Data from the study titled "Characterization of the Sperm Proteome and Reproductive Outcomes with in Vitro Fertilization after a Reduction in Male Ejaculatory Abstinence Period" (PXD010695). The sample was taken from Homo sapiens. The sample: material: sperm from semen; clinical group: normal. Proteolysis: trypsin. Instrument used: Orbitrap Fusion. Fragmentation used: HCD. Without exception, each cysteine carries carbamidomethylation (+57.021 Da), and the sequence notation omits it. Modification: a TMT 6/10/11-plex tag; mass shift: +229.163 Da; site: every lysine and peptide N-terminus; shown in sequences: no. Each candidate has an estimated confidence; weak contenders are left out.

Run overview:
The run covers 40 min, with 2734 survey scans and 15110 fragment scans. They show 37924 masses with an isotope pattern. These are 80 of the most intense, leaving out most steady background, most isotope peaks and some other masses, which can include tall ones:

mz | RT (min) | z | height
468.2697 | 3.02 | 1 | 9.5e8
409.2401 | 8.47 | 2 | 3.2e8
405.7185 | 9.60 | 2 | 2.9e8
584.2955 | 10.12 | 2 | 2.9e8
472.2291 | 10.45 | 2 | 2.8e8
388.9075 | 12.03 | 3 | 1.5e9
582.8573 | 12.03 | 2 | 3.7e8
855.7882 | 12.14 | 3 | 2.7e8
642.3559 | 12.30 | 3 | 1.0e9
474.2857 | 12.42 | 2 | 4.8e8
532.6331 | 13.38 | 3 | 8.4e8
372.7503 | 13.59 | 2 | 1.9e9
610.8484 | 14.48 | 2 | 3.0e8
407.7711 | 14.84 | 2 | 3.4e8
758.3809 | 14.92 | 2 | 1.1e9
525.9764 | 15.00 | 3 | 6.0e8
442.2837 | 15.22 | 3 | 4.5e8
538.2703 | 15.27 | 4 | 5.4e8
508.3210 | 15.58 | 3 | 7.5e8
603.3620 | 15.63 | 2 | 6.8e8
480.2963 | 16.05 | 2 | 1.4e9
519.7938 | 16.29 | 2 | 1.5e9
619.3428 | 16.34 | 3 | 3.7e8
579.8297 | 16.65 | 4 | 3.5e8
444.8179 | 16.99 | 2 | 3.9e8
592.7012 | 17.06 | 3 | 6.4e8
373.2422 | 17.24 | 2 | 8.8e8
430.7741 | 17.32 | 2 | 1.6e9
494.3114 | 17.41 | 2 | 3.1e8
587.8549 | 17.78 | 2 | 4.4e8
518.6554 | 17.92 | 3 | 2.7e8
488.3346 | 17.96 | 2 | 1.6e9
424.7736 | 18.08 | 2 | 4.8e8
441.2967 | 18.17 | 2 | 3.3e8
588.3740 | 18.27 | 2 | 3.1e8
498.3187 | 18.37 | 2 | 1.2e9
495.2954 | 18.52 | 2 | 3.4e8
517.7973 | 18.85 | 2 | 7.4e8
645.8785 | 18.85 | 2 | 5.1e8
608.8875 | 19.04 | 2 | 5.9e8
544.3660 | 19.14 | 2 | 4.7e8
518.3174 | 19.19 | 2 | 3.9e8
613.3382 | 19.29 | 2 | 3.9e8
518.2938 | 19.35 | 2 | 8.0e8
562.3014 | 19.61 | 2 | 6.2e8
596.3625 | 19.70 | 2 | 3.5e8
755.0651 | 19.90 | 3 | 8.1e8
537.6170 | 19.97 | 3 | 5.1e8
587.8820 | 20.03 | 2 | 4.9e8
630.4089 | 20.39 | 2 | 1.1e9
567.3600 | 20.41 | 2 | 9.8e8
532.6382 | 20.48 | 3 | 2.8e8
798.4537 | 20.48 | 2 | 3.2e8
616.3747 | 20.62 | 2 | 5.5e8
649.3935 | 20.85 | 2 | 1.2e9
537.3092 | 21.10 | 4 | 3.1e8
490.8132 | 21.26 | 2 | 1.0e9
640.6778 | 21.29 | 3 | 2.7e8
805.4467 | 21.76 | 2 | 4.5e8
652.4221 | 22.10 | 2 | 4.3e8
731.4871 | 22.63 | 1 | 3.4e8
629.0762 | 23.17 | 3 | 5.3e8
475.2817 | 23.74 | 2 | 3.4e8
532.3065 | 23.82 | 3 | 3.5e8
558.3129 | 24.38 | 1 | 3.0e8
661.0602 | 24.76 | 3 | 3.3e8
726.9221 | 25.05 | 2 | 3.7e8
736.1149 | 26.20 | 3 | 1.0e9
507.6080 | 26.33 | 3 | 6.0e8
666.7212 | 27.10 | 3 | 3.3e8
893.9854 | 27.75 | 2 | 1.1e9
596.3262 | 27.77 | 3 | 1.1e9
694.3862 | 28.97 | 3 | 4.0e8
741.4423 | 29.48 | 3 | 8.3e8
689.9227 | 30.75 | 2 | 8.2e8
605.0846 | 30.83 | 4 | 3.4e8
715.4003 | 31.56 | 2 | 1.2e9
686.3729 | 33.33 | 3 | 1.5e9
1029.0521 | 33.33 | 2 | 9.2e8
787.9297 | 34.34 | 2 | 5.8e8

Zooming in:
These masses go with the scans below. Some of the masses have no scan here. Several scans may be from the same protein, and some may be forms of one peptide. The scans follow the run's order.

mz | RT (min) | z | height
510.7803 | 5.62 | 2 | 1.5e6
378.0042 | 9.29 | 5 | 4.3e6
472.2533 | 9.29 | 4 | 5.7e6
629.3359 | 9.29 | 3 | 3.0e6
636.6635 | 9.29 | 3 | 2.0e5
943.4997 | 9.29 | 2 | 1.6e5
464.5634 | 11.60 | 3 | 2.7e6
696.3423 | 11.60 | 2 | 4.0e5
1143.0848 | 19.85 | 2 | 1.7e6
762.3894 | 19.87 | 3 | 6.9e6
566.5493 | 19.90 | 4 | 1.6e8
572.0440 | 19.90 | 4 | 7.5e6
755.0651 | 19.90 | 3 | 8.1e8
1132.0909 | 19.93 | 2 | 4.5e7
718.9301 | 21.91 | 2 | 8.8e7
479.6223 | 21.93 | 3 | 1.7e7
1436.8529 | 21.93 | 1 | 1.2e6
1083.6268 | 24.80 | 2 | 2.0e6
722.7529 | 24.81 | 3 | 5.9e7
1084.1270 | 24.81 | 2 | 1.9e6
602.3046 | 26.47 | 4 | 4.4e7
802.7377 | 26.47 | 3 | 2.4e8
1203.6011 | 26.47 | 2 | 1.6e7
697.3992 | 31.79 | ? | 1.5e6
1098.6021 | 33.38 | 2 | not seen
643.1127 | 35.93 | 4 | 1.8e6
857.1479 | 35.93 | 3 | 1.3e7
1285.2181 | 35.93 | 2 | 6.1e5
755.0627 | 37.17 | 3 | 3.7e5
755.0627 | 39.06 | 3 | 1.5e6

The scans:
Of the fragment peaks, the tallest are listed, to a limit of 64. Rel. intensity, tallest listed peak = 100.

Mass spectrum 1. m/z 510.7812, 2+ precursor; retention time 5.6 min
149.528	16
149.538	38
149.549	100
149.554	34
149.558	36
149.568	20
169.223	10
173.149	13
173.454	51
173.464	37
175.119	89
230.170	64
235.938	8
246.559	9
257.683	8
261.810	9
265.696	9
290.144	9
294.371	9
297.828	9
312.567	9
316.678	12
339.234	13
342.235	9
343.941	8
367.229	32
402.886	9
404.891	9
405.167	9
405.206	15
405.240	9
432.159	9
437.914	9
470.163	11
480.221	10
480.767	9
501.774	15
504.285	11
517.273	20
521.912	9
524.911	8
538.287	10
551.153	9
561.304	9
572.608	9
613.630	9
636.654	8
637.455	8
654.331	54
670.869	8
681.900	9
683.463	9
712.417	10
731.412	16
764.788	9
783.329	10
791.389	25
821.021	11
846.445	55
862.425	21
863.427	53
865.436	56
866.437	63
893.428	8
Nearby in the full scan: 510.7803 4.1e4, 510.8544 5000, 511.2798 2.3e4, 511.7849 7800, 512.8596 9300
Fragment annotation: 175.119: y(1); 230.170: cleaved tag; 846.445: b(6); 654.331: y(6); 367.229: b(1); 517.273: y(5); 731.412: b(5); 501.774: p-H2O++; 339.234: a(1); 316.678: b(4)++; 504.285: b(2); 561.304: b(3); 290.144: y(2)
Ranked matches:
1. HHGAVDR (highly likely)
Protein: Receptor expression-enhancing protein 6 (REEP6, Q96HR9)

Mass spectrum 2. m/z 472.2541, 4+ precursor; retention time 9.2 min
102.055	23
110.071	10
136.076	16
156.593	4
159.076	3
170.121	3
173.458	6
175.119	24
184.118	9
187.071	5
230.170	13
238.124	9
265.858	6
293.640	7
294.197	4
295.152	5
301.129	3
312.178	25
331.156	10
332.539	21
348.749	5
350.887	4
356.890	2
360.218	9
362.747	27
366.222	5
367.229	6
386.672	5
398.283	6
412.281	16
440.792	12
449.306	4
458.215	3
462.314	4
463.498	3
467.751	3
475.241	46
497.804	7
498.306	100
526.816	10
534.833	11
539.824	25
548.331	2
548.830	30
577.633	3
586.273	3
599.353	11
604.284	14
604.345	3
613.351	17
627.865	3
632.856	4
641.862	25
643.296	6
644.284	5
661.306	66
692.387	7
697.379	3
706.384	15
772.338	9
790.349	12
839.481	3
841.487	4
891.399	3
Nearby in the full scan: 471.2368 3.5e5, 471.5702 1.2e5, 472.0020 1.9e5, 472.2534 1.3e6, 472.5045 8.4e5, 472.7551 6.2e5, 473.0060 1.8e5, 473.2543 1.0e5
Fragment annotation: 498.306: b(5)++; 661.306: y(5); 475.241: y(3); 548.830: b(6)++; 362.747: b(2)++; 539.824: b(6)-H2O++; 312.178: y(2); 641.862: b(8)++; 175.119: y(1); 102.055: imm. E; 332.539: b(5)+++; 613.351: b(7)++; 412.281: b(3)++; 136.076: imm. Y; 706.384: b(9)++; 604.284: y(4); 230.170: cleaved tag; 440.792: b(4)++; 790.349: y(6); 110.071: imm. H; 331.156: y(5)++; 238.124: y(3)++; 772.338: y(6)-H2O; 184.118: b(1)++; 293.640: y(4)-H2O++; 643.296: y(5)-H2O; 367.229: b(1); 644.284: y(5)-NH3; 366.222: b(6)+++; 295.152: y(2)-NH3; 386.672: y(6)-H2O++; 187.071: int(EG); 632.856: b(8)-H2O++; 156.593: y(2)++; 294.197: b(4)+++; 458.215: y(3)-NH3; 697.379: b(9)-H2O++; 586.273: y(4)-H2O; 604.345: b(7)-H2O++; 891.399: y(7); 301.129: int(YH); 467.751: p-H2O++++; 159.076: int(EG-CO)
Ranked matches:
1. HKVGDTEGEYHR (almost certain)
Protein: A-kinase anchor protein 4 (AKAP4, Q5JQC9)

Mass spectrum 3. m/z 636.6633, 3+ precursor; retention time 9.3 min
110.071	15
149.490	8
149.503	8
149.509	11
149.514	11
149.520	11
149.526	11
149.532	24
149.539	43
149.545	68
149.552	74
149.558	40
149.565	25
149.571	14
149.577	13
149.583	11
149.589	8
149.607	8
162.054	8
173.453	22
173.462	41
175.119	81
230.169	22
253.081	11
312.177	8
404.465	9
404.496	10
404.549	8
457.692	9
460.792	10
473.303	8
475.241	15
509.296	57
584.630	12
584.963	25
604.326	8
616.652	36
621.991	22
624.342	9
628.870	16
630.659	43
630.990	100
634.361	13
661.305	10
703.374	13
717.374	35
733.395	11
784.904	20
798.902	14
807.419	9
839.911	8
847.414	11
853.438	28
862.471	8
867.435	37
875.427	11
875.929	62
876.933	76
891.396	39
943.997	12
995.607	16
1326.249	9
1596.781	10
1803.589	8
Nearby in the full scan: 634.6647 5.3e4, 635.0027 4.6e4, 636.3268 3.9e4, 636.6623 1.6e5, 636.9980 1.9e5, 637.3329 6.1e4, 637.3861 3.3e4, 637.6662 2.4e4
Fragment annotation: 630.990: p-NH3+++; 175.119: y(1); 509.296: b(5)++; 630.659: p-H2O+++; 891.396: y(7); 867.435: b(11)++; 717.374: b(9)++; 230.169: cleaved tag; 475.241: y(3); 110.071: imm. H; 798.902: b(10)++; 661.305: y(5); 624.342: b(7)++; 312.177: y(2)
Ranked matches:
1. HKVGDTEGEYHR with a sodium ion in place of a proton (+21.982 Da); the site is not settled (about even)
Protein: A-kinase anchor protein 4 (AKAP4, Q5JQC9), if the peptide is right

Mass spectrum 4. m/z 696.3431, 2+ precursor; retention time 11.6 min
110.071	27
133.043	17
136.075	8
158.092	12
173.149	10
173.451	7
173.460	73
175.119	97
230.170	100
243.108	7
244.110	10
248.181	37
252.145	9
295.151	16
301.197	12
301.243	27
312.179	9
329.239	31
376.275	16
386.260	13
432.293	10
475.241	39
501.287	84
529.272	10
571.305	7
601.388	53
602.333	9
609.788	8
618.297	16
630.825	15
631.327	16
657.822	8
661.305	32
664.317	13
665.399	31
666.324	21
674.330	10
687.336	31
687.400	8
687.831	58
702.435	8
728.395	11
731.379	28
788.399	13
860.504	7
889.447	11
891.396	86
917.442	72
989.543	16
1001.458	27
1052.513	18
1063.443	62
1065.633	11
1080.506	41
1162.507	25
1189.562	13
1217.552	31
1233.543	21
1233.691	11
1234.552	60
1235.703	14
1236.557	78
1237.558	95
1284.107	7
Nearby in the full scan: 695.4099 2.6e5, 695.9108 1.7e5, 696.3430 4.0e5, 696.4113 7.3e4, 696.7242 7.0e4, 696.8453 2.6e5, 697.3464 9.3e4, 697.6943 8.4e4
Relative to scan 2, the neutral mass is about 494.32 Da lighter. The peaks in common include that scan's y(1), y(2), y(3), y(5) and y(7).
Fragment annotation: 230.170: cleaved tag; 175.119: y(1); 891.396: y(7); 501.287: b(3); 917.442: b(7); 1063.443: y(9); 687.831: p-NH3++; 1080.506: b(8); 475.241: y(3); 661.305: y(5); 687.336: p-H2O++; 329.239: b(1); 731.379: b(5); 110.071: imm. H; 301.243: a(1); 1052.513: a(8); 295.151: y(2)-NH3; 386.260: b(2); 788.399: b(6); 158.092: y(1)-NH3; 889.447: a(7); 312.179: y(2); 602.333: b(4); 136.075: imm. Y
Ranked matches:
1. VGDTEGEYHR (almost certain)
Protein: A-kinase anchor protein 4 (AKAP4, Q5JQC9)

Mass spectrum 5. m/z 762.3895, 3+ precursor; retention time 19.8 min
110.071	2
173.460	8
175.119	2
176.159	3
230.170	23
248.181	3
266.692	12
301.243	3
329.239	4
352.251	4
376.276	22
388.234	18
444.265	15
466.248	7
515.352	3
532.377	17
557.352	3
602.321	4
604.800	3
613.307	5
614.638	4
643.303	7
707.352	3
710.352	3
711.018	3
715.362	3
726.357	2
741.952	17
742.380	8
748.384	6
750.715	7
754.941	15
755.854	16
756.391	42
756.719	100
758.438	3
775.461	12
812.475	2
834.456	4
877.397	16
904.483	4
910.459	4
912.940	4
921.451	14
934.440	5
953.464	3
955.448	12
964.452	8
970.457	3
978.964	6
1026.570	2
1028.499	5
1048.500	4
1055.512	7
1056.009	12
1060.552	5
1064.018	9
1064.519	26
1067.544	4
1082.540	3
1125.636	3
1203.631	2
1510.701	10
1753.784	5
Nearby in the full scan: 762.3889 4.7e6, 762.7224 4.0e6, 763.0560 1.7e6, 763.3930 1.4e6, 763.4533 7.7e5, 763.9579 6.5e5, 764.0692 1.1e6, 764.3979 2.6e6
Fragment annotation: 756.719: p-NH3+++; 756.391: p-H2O+++; 1064.519: b(7)-H2O; 230.170: cleaved tag; 376.276: y(1); 388.234: y(4)++; 532.377: y(2); 444.265: b(2); 921.451: y(13)++; 955.448: b(14)++; 775.461: y(4); 266.692: y(2)++; 1510.701: b(11); 978.964: y(14)++; 1753.784: b(13); 912.940: y(13)-NH3++; 329.239: b(1); 602.321: y(8)++; 614.638: y(13)+++; 834.456: b(5); 970.457: y(14)-NH3++; 758.438: y(4)-NH3; 1082.540: b(7); 301.243: a(1); 557.352: b(3); 515.352: y(2)-NH3; 726.357: y(10)++; 1203.631: y(8)
Ranked matches:
1. VDLYNPEGQQDQDRK + a sodium ion in place of a proton (+21.982 Da) (site open) (highly likely)
Protein: A-kinase anchor protein 4 (AKAP4, Q5JQC9)

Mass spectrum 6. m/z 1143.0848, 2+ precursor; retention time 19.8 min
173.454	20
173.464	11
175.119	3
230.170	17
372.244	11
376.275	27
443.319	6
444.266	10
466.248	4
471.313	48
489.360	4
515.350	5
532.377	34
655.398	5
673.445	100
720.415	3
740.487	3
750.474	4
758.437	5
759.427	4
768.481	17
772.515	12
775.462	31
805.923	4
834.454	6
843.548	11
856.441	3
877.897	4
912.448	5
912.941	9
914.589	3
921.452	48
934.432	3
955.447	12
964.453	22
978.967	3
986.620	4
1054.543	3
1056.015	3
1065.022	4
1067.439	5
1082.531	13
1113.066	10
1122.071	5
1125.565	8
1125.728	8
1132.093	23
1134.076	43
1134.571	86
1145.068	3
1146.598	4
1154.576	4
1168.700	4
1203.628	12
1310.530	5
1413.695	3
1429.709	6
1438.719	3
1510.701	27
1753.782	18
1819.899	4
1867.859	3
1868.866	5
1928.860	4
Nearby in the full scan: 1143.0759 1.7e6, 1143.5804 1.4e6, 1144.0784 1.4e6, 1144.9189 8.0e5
The same neutral mass as scan 5, at another charge and at about the same time. The peaks in common include scan 5's b(13), b(14)++, y(1), y(2), y(4), y(8), y(13)++ and y(14)++.
Fragment annotation: 1134.571: p-NH3++; 921.452: y(13)++; 1134.076: p-H2O++; 532.377: y(2); 775.462: y(4); 376.275: y(1); 1510.701: b(11); 1753.782: b(13); 230.170: cleaved tag; 1082.531: b(7); 955.447: b(14)++; 1203.628: y(8); 444.266: b(2); 912.941: y(13)-NH3++; 834.454: b(5); 515.350: y(2)-NH3; 912.448: y(13)-H2O++; 758.437: y(4)-NH3; 1146.598: y(7); 1054.543: a(7); 978.967: y(14)++; 720.415: b(4)
Ranked matches:
1. VDLYNPEGQQDQDRK, carrying a sodium ion in place of a proton (+21.982 Da) at an undetermined site (highly likely)
Protein: A-kinase anchor protein 4 (AKAP4, Q5JQC9)

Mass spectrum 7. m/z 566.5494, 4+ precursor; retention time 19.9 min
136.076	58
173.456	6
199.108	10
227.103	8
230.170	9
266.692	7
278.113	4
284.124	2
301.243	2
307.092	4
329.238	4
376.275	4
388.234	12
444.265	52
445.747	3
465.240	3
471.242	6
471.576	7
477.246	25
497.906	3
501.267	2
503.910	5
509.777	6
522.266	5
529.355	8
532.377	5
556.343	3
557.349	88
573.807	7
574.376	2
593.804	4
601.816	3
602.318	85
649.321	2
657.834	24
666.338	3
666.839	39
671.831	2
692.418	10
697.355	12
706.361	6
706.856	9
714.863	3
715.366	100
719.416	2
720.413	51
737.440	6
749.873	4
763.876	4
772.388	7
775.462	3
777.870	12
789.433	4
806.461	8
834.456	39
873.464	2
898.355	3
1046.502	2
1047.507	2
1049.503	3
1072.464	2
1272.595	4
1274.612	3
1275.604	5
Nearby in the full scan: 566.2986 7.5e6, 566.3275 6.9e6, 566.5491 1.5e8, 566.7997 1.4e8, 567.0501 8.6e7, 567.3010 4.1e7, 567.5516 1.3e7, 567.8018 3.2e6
Compared with scan 5, the neutral mass is about 21.98 Da lighter. Shared peaks include that scan's b(3), b(5), y(1), y(2), y(2)++, y(4), y(4)++ and y(8)++. Shifted by that mass, divided by the ion's charge: that scan's y(10)++ to 715.366.
Fragment annotation: 715.366: y(10)++; 557.349: b(3); 602.318: y(8)++; 136.076: imm. Y; 444.265: b(2); 720.413: b(4); 834.456: b(5); 666.839: y(9)++; 477.246: y(10)+++; 657.834: y(9)-H2O++; 388.234: y(4)++; 199.108: int(PE-CO); 692.418: a(4); 230.170: cleaved tag; 706.856: y(10)-NH3++; 529.355: a(3); 227.103: int(PE); 806.461: a(5); 772.388: y(11)++; 266.692: y(2)++; 573.807: y(7)++; 509.777: y(6)++; 706.361: y(10)-H2O++; 532.377: y(2); 376.275: y(1); 278.113: int(YN); 329.238: b(1); 763.876: y(11)-NH3++; 593.804: y(8)-NH3++; 445.747: y(5)++; 775.462: y(4); 501.267: y(6)-NH3++; 873.464: y(5)-NH3; 301.243: a(1); 284.124: int(PEG)
Ranked matches:
1. VDLYNPEGQQDQDRK (almost certain)
Protein: A-kinase anchor protein 4 (AKAP4, Q5JQC9)

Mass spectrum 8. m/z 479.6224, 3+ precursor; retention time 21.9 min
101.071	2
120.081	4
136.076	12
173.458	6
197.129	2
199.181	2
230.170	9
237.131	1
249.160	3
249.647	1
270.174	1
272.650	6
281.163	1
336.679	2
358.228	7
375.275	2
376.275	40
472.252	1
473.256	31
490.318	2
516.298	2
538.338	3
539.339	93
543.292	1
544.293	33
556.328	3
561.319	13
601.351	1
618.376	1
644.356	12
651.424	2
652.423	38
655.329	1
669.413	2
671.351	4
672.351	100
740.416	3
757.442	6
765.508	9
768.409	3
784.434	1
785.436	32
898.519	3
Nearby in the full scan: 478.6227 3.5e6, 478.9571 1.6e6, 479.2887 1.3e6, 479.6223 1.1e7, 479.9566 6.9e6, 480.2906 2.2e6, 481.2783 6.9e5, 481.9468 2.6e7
Fragment annotation: 672.351: b(4); 539.339: y(2); 376.275: y(1); 652.423: y(3); 544.293: b(3); 785.436: b(5); 473.256: b(2); 644.356: a(4); 136.076: imm. Y; 230.170: cleaved tag; 765.508: y(4); 358.228: b(1); 757.442: a(5); 898.519: b(6); 768.409: b(5)-NH3; 101.071: imm. Q; 516.298: a(3); 270.174: y(2)++; 655.329: b(4)-NH3
Ranked matches:
1. QDAQILYK (almost certain)
Protein: Annexin A3 (ANXA3, P12429)

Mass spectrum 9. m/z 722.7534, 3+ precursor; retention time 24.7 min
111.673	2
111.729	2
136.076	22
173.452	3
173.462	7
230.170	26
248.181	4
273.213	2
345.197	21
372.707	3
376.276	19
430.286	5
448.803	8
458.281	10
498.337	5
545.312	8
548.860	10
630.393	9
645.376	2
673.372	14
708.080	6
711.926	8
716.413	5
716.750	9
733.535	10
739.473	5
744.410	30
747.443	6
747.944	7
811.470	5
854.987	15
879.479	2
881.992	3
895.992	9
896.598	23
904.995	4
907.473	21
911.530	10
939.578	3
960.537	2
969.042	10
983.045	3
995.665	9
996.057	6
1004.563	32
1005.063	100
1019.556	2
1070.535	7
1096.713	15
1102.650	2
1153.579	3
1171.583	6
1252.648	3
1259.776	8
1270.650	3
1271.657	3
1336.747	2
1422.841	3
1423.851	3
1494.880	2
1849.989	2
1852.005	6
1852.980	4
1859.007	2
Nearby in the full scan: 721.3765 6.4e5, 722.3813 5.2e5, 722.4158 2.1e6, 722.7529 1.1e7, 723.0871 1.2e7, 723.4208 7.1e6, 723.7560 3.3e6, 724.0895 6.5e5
Fragment annotation: 744.410: b(5); 230.170: cleaved tag; 896.598: y(3); 136.076: imm. Y; 345.197: b(1); 907.473: b(6); 376.276: y(1); 854.987: y(10)++; 1096.713: y(5); 673.372: b(4); 733.535: y(2); 911.530: y(11)++; 458.281: b(2); 548.860: y(5)++; 630.393: y(6)++; 895.992: b(11)++; 995.665: y(4); 716.750: p-H2O+++; 448.803: y(3)++; 711.926: y(7)++; 545.312: b(3); 1259.776: y(6); 1070.535: b(7); 747.944: y(8)++ isotope; 747.443: y(8)++; 1171.583: b(8); 498.337: y(4)++; 811.470: y(9)++; 716.413: a(5); 430.286: a(2); 1423.851: y(7) isotope; 1153.579: b(8)-H2O; 1422.841: y(7); 1252.648: b(9)-H2O; 1271.657: b(9) isotope; 1270.650: b(9); 879.479: a(6); 645.376: a(4)
Ranked matches:
1. DISQAYYTVYKK (almost certain)
Protein: Annexin A3 (ANXA3, P12429)

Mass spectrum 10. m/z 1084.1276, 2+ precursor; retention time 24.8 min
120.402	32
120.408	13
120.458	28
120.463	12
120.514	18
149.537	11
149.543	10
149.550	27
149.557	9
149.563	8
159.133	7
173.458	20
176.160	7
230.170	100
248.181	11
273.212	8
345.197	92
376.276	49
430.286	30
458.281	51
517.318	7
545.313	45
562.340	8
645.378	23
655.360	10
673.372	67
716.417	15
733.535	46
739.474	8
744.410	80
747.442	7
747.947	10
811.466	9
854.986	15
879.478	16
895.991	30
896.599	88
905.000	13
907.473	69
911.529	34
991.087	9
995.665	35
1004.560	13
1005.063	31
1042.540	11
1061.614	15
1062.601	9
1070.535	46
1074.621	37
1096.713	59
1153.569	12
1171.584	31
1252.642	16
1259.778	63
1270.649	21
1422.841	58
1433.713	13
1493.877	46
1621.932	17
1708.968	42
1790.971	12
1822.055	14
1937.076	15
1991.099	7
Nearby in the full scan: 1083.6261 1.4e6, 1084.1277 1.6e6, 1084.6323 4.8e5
Fragment annotation: 230.170: cleaved tag; 345.197: b(1); 896.599: y(3); 744.410: b(5); 907.473: b(6); 673.372: b(4); 1259.778: y(6); 1096.713: y(5); 1422.841: y(7); 458.281: b(2); 376.276: y(1); 1493.877: y(8); 733.535: y(2); 1070.535: b(7); 545.313: b(3); 1708.968: y(10); 1074.621: p-H2O++; 995.665: y(4); 911.529: y(11)++; 1171.584: b(8); 430.286: a(2); 895.991: b(11)++; 645.378: a(4); 1270.649: b(9); 1621.932: y(9); 879.478: a(6); 1252.642: b(9)-H2O; 854.986: y(10)++; 716.417: a(5); 1822.055: y(11); 1433.713: b(10); 1153.569: b(8)-H2O; 1790.971: b(11); 1042.540: a(7); 747.947: y(8)++ isotope; 655.360: b(4)-H2O; 811.466: y(9)++; 747.442: y(8)++; 517.318: a(3)
Ranked matches:
1. DISQAYYTVYKK isolated at M+1 (almost certain)
Protein: Annexin A3 (ANXA3, P12429)

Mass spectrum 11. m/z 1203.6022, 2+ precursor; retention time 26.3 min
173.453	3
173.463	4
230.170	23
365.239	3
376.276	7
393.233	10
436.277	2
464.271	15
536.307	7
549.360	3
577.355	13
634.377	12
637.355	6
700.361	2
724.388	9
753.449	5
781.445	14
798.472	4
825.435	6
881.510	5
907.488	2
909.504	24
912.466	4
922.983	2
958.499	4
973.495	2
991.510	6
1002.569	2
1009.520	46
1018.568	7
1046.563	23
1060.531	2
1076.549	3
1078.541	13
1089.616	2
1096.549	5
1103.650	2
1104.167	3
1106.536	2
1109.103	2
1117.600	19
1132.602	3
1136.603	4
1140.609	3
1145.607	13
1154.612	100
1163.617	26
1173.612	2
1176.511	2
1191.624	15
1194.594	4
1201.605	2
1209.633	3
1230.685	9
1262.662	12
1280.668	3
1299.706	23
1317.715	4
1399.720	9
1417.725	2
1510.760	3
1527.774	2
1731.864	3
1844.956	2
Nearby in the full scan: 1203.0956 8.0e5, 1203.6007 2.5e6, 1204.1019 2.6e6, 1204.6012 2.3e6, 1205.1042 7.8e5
Fragment annotation: 1154.612: p-H3PO4++; 1009.520: y(7); 909.504: b(6); 1299.706: b(10)-H3PO4; 1046.563: b(7); 230.170: cleaved tag; 1117.600: b(8); 1191.624: y(9)-H3PO4; 464.271: b(2); 781.445: b(5); 577.355: b(3); 1078.541: y(8)-H3PO4; 634.377: b(4); 1262.662: y(10)-H3PO4; 393.233: b(1); 1230.685: b(9); 1399.720: y(11)-H3PO4; 724.388: y(4); 376.276: y(1); 536.307: y(2); 1018.568: a(7); 991.510: y(7)-H2O; 637.355: y(3); 825.435: y(5); 753.449: a(5); 881.510: a(6); 1194.594: p-H2O++; 912.466: y(6); 958.499: y(16)-H3PO4++; 365.239: a(1); 1731.864: y(14)-H3PO4; 549.360: a(3); 436.277: a(2); 1527.774: y(12)-H3PO4; 922.983: y(15)-H3PO4++; 700.361: y(11)-H3PO4++; 1844.956: y(15)-H3PO4; 1176.511: y(8)
Ranked matches:
1. YALGFQHALS[Phospho]PSTSTCK (almost certain)
Protein: A-kinase anchor protein 4 (AKAP4, Q5JQC9)

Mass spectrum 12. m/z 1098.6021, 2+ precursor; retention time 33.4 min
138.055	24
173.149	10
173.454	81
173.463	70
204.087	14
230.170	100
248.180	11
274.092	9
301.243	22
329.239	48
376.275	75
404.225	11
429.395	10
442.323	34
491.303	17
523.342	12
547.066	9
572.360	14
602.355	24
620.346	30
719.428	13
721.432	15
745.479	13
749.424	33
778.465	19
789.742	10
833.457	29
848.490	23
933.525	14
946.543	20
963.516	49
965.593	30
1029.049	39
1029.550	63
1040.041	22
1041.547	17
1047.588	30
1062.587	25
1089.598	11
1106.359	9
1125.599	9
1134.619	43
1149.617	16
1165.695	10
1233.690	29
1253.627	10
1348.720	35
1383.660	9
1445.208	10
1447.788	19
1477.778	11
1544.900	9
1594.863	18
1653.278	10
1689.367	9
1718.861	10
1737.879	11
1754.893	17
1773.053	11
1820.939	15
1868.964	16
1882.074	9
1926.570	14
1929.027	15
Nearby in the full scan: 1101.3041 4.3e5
Fragment annotation: 230.170: cleaved tag; 376.275: y(1); 963.516: b(6); 329.239: b(1); 1134.619: y(8); 1348.720: y(10); 442.323: b(2); 749.424: b(4); 1047.588: y(7); 620.346: y(3); 833.457: y(5); 1233.690: y(9); 1062.587: b(7); 602.355: b(3); 848.490: b(5); 301.243: a(1); 946.543: y(6); 1447.788: y(11); 1594.863: y(12); 1754.893: y(13); 491.303: y(2); 1149.617: b(8); 1820.939: b(14); 721.432: a(4); 1089.598: p-H2O++; 1737.879: y(13)-NH3; 1477.778: b(11)
Ranked matches:
1. VICFVDVSTLNVEDK (almost certain)
Protein: A-kinase anchor protein 4 (AKAP4, Q5JQC9)

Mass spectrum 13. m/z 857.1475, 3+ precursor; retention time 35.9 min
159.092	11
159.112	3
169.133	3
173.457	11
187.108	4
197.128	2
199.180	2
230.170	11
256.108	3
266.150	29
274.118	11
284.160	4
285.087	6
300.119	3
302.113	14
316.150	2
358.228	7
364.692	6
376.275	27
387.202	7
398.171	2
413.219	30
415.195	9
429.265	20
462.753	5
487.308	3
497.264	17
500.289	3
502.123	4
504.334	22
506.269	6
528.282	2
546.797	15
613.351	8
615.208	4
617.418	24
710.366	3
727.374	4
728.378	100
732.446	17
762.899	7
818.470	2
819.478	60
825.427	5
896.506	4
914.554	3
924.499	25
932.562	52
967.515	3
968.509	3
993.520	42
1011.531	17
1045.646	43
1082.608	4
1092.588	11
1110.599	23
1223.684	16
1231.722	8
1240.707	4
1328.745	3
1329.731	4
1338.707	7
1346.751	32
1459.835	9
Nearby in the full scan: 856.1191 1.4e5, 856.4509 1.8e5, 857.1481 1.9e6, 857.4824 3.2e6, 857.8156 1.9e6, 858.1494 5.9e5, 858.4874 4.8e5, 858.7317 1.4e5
Fragment annotation: 728.378: b(5); 819.478: y(5); 932.562: y(6); 1045.646: y(7); 993.520: b(8)-H2O; 1346.751: y(9); 266.150: int(PVS-H2O); 376.275: y(1); 924.499: b(7); 617.418: y(3); 1110.599: b(9); 504.334: y(2); 429.265: b(2); 732.446: y(4); 1011.531: b(8); 1223.684: b(10); 302.113: int(N[Deamidated]W); 159.092: imm. W; 1092.588: b(9)-H2O; 274.118: int(N[Deamidated]W-CO); 230.170: cleaved tag; 1459.835: y(10); 415.195: int(LN[Deamidated]W); 1231.722: y(8); 613.351: b(4); 1338.707: b(11); 358.228: b(1); 825.427: b(6); 896.506: a(7); 1082.608: a(9); 284.160: int(PVS); 187.108: int(VS); 1329.731: y(9)-NH3; 169.133: int(PV-CO); 500.289: int(WLLS); 487.308: y(2)-NH3; 1328.745: y(9)-H2O; 710.366: b(5)-H2O; 300.119: int(PSD); 914.554: y(6)-H2O; 159.112: int(VS-CO); 528.282: int(LN[Deamidated]WL); 197.128: int(PV); 316.150: int(LSD)
Ranked matches:
1. QAPSDPVSVLN[Deamidated]WLLSDLQK (almost certain)
Protein: A-kinase anchor protein 4 (AKAP4, Q5JQC9)

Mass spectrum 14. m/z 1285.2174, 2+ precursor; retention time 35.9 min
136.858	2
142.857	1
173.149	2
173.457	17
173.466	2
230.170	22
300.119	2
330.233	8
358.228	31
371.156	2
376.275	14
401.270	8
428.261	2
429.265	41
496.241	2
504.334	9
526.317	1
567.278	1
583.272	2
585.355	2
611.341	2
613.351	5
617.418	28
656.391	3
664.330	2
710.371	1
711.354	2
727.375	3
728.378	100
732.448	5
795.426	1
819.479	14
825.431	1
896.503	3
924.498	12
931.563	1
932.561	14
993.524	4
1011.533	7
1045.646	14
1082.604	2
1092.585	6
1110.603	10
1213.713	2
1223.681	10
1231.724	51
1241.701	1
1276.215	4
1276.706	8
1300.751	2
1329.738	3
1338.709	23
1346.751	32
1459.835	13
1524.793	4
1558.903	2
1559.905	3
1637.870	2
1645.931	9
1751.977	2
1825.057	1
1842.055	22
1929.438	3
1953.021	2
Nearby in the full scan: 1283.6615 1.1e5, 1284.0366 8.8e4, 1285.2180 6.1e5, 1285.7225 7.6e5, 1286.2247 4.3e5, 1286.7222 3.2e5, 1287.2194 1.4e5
Same neutral mass as scan 13, at another charge and at about the same time. Shared peaks include scan 13's y(3), y(4), y(5), y(6), y(7), y(8), y(9) and y(10).
Fragment annotation: 728.378: b(5); 1231.724: y(8); 429.265: b(2); 1346.751: y(9); 358.228: b(1); 617.418: y(3); 1338.709: b(11); 1842.055: y(14); 230.170: cleaved tag; 819.479: y(5); 376.275: y(1); 1045.646: y(7); 932.561: y(6); 1459.835: y(10); 924.498: b(7); 1110.603: b(9); 1223.681: b(10); 1645.931: y(12); 504.334: y(2); 1276.706: p-NH3++; 330.233: a(1); 401.270: a(2); 1011.533: b(8); 1092.585: b(9)-H2O; 613.351: b(4); 732.448: y(4); 1276.215: p-H2O++; 1524.793: b(12); 993.524: b(8)-H2O; 896.503: a(7); 1559.905: y(11) isotope; 1558.903: y(11); 300.119: int(PSD); 711.354: b(5)-NH3; 1637.870: b(13); 1082.604: a(9); 496.241: int(PSDPV); 371.156: int(APSD); 1953.021: b(16); 583.272: int(PSDPVS); 585.355: a(4); 611.341: int(PVSVLN[Deamidated]); 1213.713: y(8)-H2O; 710.371: b(5)-H2O; 825.431: b(6); 526.317: b(3)
Ranked matches:
1. QAPSDPVSVLN[Deamidated]WLLSDLQK (almost certain)
Protein: A-kinase anchor protein 4 (AKAP4, Q5JQC9)

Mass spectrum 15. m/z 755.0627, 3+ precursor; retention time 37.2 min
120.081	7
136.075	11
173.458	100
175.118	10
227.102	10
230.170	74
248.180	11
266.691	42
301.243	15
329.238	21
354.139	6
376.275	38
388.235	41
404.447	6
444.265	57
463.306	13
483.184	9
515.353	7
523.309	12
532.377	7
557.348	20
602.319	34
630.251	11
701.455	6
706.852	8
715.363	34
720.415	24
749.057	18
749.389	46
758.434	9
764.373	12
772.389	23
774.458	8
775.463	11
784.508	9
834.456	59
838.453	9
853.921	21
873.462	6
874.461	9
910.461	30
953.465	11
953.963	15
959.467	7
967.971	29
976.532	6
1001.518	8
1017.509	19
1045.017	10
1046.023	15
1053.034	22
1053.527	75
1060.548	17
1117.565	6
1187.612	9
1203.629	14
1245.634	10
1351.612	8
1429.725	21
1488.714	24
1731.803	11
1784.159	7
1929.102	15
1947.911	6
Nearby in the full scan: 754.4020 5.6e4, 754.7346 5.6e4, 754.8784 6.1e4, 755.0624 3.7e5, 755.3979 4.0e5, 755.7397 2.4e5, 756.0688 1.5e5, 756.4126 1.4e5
Same neutral mass as scan 7, in a different charge state, but 17 min later. Shared peaks include scan 7's y(1), y(2), y(2)++, y(4), y(4)++, y(8)++, y(10)++ and y(11)++.
Fragment annotation: 230.170: cleaved tag; 834.456: b(5); 444.265: b(2); 749.389: p-NH3+++; 266.691: y(2)++; 388.235: y(4)++; 376.275: y(1); 602.319: y(8)++; 715.363: y(10)++; 910.461: y(13)++; 967.971: y(14)++; 720.415: b(4); 1488.714: b(11); 772.389: y(11)++; 853.921: y(12)++; 329.238: b(1); 1429.725: y(10); 557.348: b(3); 749.057: p-H2O+++; 1060.548: b(7); 301.243: a(1); 1203.629: y(8); 136.075: imm. Y; 775.463: y(4); 1731.803: b(13); 227.102: int(PE); 1245.634: b(9); 758.434: y(4)-NH3; 706.852: y(10)-NH3++; 1001.518: y(6)-NH3; 959.467: y(14)-NH3++; 532.377: y(2); 515.353: y(2)-NH3; 1117.565: b(8); 873.462: y(5)-NH3
Ranked matches:
1. VDLYNPEGQQDQDRK (almost certain)
Protein: A-kinase anchor protein 4 (AKAP4, Q5JQC9)

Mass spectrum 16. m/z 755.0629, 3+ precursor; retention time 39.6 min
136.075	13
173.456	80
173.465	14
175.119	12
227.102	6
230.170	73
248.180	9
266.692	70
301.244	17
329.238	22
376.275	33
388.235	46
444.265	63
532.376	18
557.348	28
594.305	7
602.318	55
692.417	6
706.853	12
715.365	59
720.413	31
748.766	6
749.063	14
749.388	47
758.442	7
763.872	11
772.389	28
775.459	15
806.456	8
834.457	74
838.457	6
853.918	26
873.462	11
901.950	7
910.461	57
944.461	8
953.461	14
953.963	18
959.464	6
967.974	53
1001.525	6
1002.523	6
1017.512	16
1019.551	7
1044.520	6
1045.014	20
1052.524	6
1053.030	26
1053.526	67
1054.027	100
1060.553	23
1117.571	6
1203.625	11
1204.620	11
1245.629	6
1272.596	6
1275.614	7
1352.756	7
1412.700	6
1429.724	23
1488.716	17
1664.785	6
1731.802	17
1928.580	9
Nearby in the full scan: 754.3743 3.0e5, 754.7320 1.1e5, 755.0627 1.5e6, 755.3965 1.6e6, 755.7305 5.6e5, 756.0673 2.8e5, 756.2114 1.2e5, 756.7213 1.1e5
Same precursor as scan 15, but 2 min later. Recurring here: that scan's y(8), y(8)++, y(10), y(10)++, y(11)++, y(12)++, y(13)++ and y(14)++.
Fragment annotation: 834.457: b(5); 230.170: cleaved tag; 266.692: y(2)++; 444.265: b(2); 715.365: y(10)++; 910.461: y(13)++; 602.318: y(8)++; 967.974: y(14)++; 749.388: p-NH3+++; 388.235: y(4)++; 376.275: y(1); 720.413: b(4); 772.389: y(11)++; 557.348: b(3); 853.918: y(12)++; 1060.553: b(7); 1429.724: y(10); 329.238: b(1); 532.376: y(2); 1731.802: b(13); 301.244: a(1); 1488.716: b(11); 775.459: y(4); 749.063: p-H2O+++; 136.075: imm. Y; 706.853: y(10)-NH3++; 763.872: y(11)-NH3++; 1204.620: y(8) isotope; 1203.625: y(8); 873.462: y(5)-NH3; 944.461: b(14)++; 806.456: a(5); 901.950: y(13)-NH3++; 758.442: y(4)-NH3; 1412.700: y(10)-NH3; 1245.629: b(9); 1117.571: b(8); 1002.523: y(6)-NH3 isotope; 1001.525: y(6)-NH3; 227.102: int(PE); 692.417: a(4); 959.464: y(14)-NH3++
Ranked matches:
1. VDLYNPEGQQDQDRK (almost certain)
Protein: A-kinase anchor protein 4 (AKAP4, Q5JQC9)

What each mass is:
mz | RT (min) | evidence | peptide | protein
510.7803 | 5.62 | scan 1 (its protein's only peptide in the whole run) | HHGAVDR | REEP6 (rests on one peptide)
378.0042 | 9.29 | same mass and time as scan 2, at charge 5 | HKVGDTEGEYHR | AKAP4
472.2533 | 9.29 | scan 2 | HKVGDTEGEYHR | AKAP4
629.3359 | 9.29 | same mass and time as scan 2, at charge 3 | HKVGDTEGEYHR | AKAP4
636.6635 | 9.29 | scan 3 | HKVGDTEGEYHR, carrying a sodium ion in place of a proton (+21.982 Da) at an undetermined site (only a guess) | AKAP4, if the peptide is right
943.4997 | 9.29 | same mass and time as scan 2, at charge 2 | HKVGDTEGEYHR | AKAP4
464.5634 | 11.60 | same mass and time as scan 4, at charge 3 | VGDTEGEYHR | AKAP4
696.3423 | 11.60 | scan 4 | VGDTEGEYHR | AKAP4
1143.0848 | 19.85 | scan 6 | VDLYNPEGQQDQDRK + a sodium ion in place of a proton (+21.982 Da) (site open) | AKAP4
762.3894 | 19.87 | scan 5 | VDLYNPEGQQDQDRK + a sodium ion in place of a proton (+21.982 Da) (site open) | AKAP4
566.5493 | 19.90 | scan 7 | VDLYNPEGQQDQDRK | AKAP4
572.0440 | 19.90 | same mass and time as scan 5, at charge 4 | VDLYNPEGQQDQDRK plus a sodium ion in place of a proton (+21.982 Da), site not determined | AKAP4
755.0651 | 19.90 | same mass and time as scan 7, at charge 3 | VDLYNPEGQQDQDRK | AKAP4
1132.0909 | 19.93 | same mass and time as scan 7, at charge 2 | VDLYNPEGQQDQDRK | AKAP4
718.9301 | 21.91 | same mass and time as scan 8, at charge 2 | QDAQILYK | ANXA3
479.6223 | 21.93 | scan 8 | QDAQILYK | ANXA3
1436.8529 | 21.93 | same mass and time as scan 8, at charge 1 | QDAQILYK | ANXA3
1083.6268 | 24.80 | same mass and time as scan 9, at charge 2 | DISQAYYTVYKK | ANXA3
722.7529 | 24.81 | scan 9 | DISQAYYTVYKK | ANXA3
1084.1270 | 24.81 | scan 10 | DISQAYYTVYKK isolated at M+1 | ANXA3
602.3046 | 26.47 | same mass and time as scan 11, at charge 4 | YALGFQHALS[Phospho]PSTSTCK | AKAP4
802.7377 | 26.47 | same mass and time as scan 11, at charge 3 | YALGFQHALS[Phospho]PSTSTCK | AKAP4
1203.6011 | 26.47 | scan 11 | YALGFQHALS[Phospho]PSTSTCK | AKAP4
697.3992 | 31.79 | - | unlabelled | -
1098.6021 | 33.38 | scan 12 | VICFVDVSTLNVEDK | AKAP4
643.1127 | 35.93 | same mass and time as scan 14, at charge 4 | QAPSDPVSVLN[Deamidated]WLLSDLQK | AKAP4
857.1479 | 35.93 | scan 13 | QAPSDPVSVLN[Deamidated]WLLSDLQK | AKAP4
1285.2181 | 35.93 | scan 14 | QAPSDPVSVLN[Deamidated]WLLSDLQK | AKAP4
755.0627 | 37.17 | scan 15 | VDLYNPEGQQDQDRK | AKAP4
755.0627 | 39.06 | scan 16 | VDLYNPEGQQDQDRK | AKAP4

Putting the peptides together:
- Scans 2, 4, 5, 6, 7, 11, 12, 13, 14, 15 and 16: 6 peptides of A-kinase anchor protein 4 (AKAP4, Q5JQC9). These scans cover residues 26-55 and 102-149 of its 854 residues. Scan 3 may belong here too.
- Scans 8, 9 and 10: 2 peptides of Annexin A3 (ANXA3, P12429). These scans cover residues 127-138 and 177-184 of its 323 residues.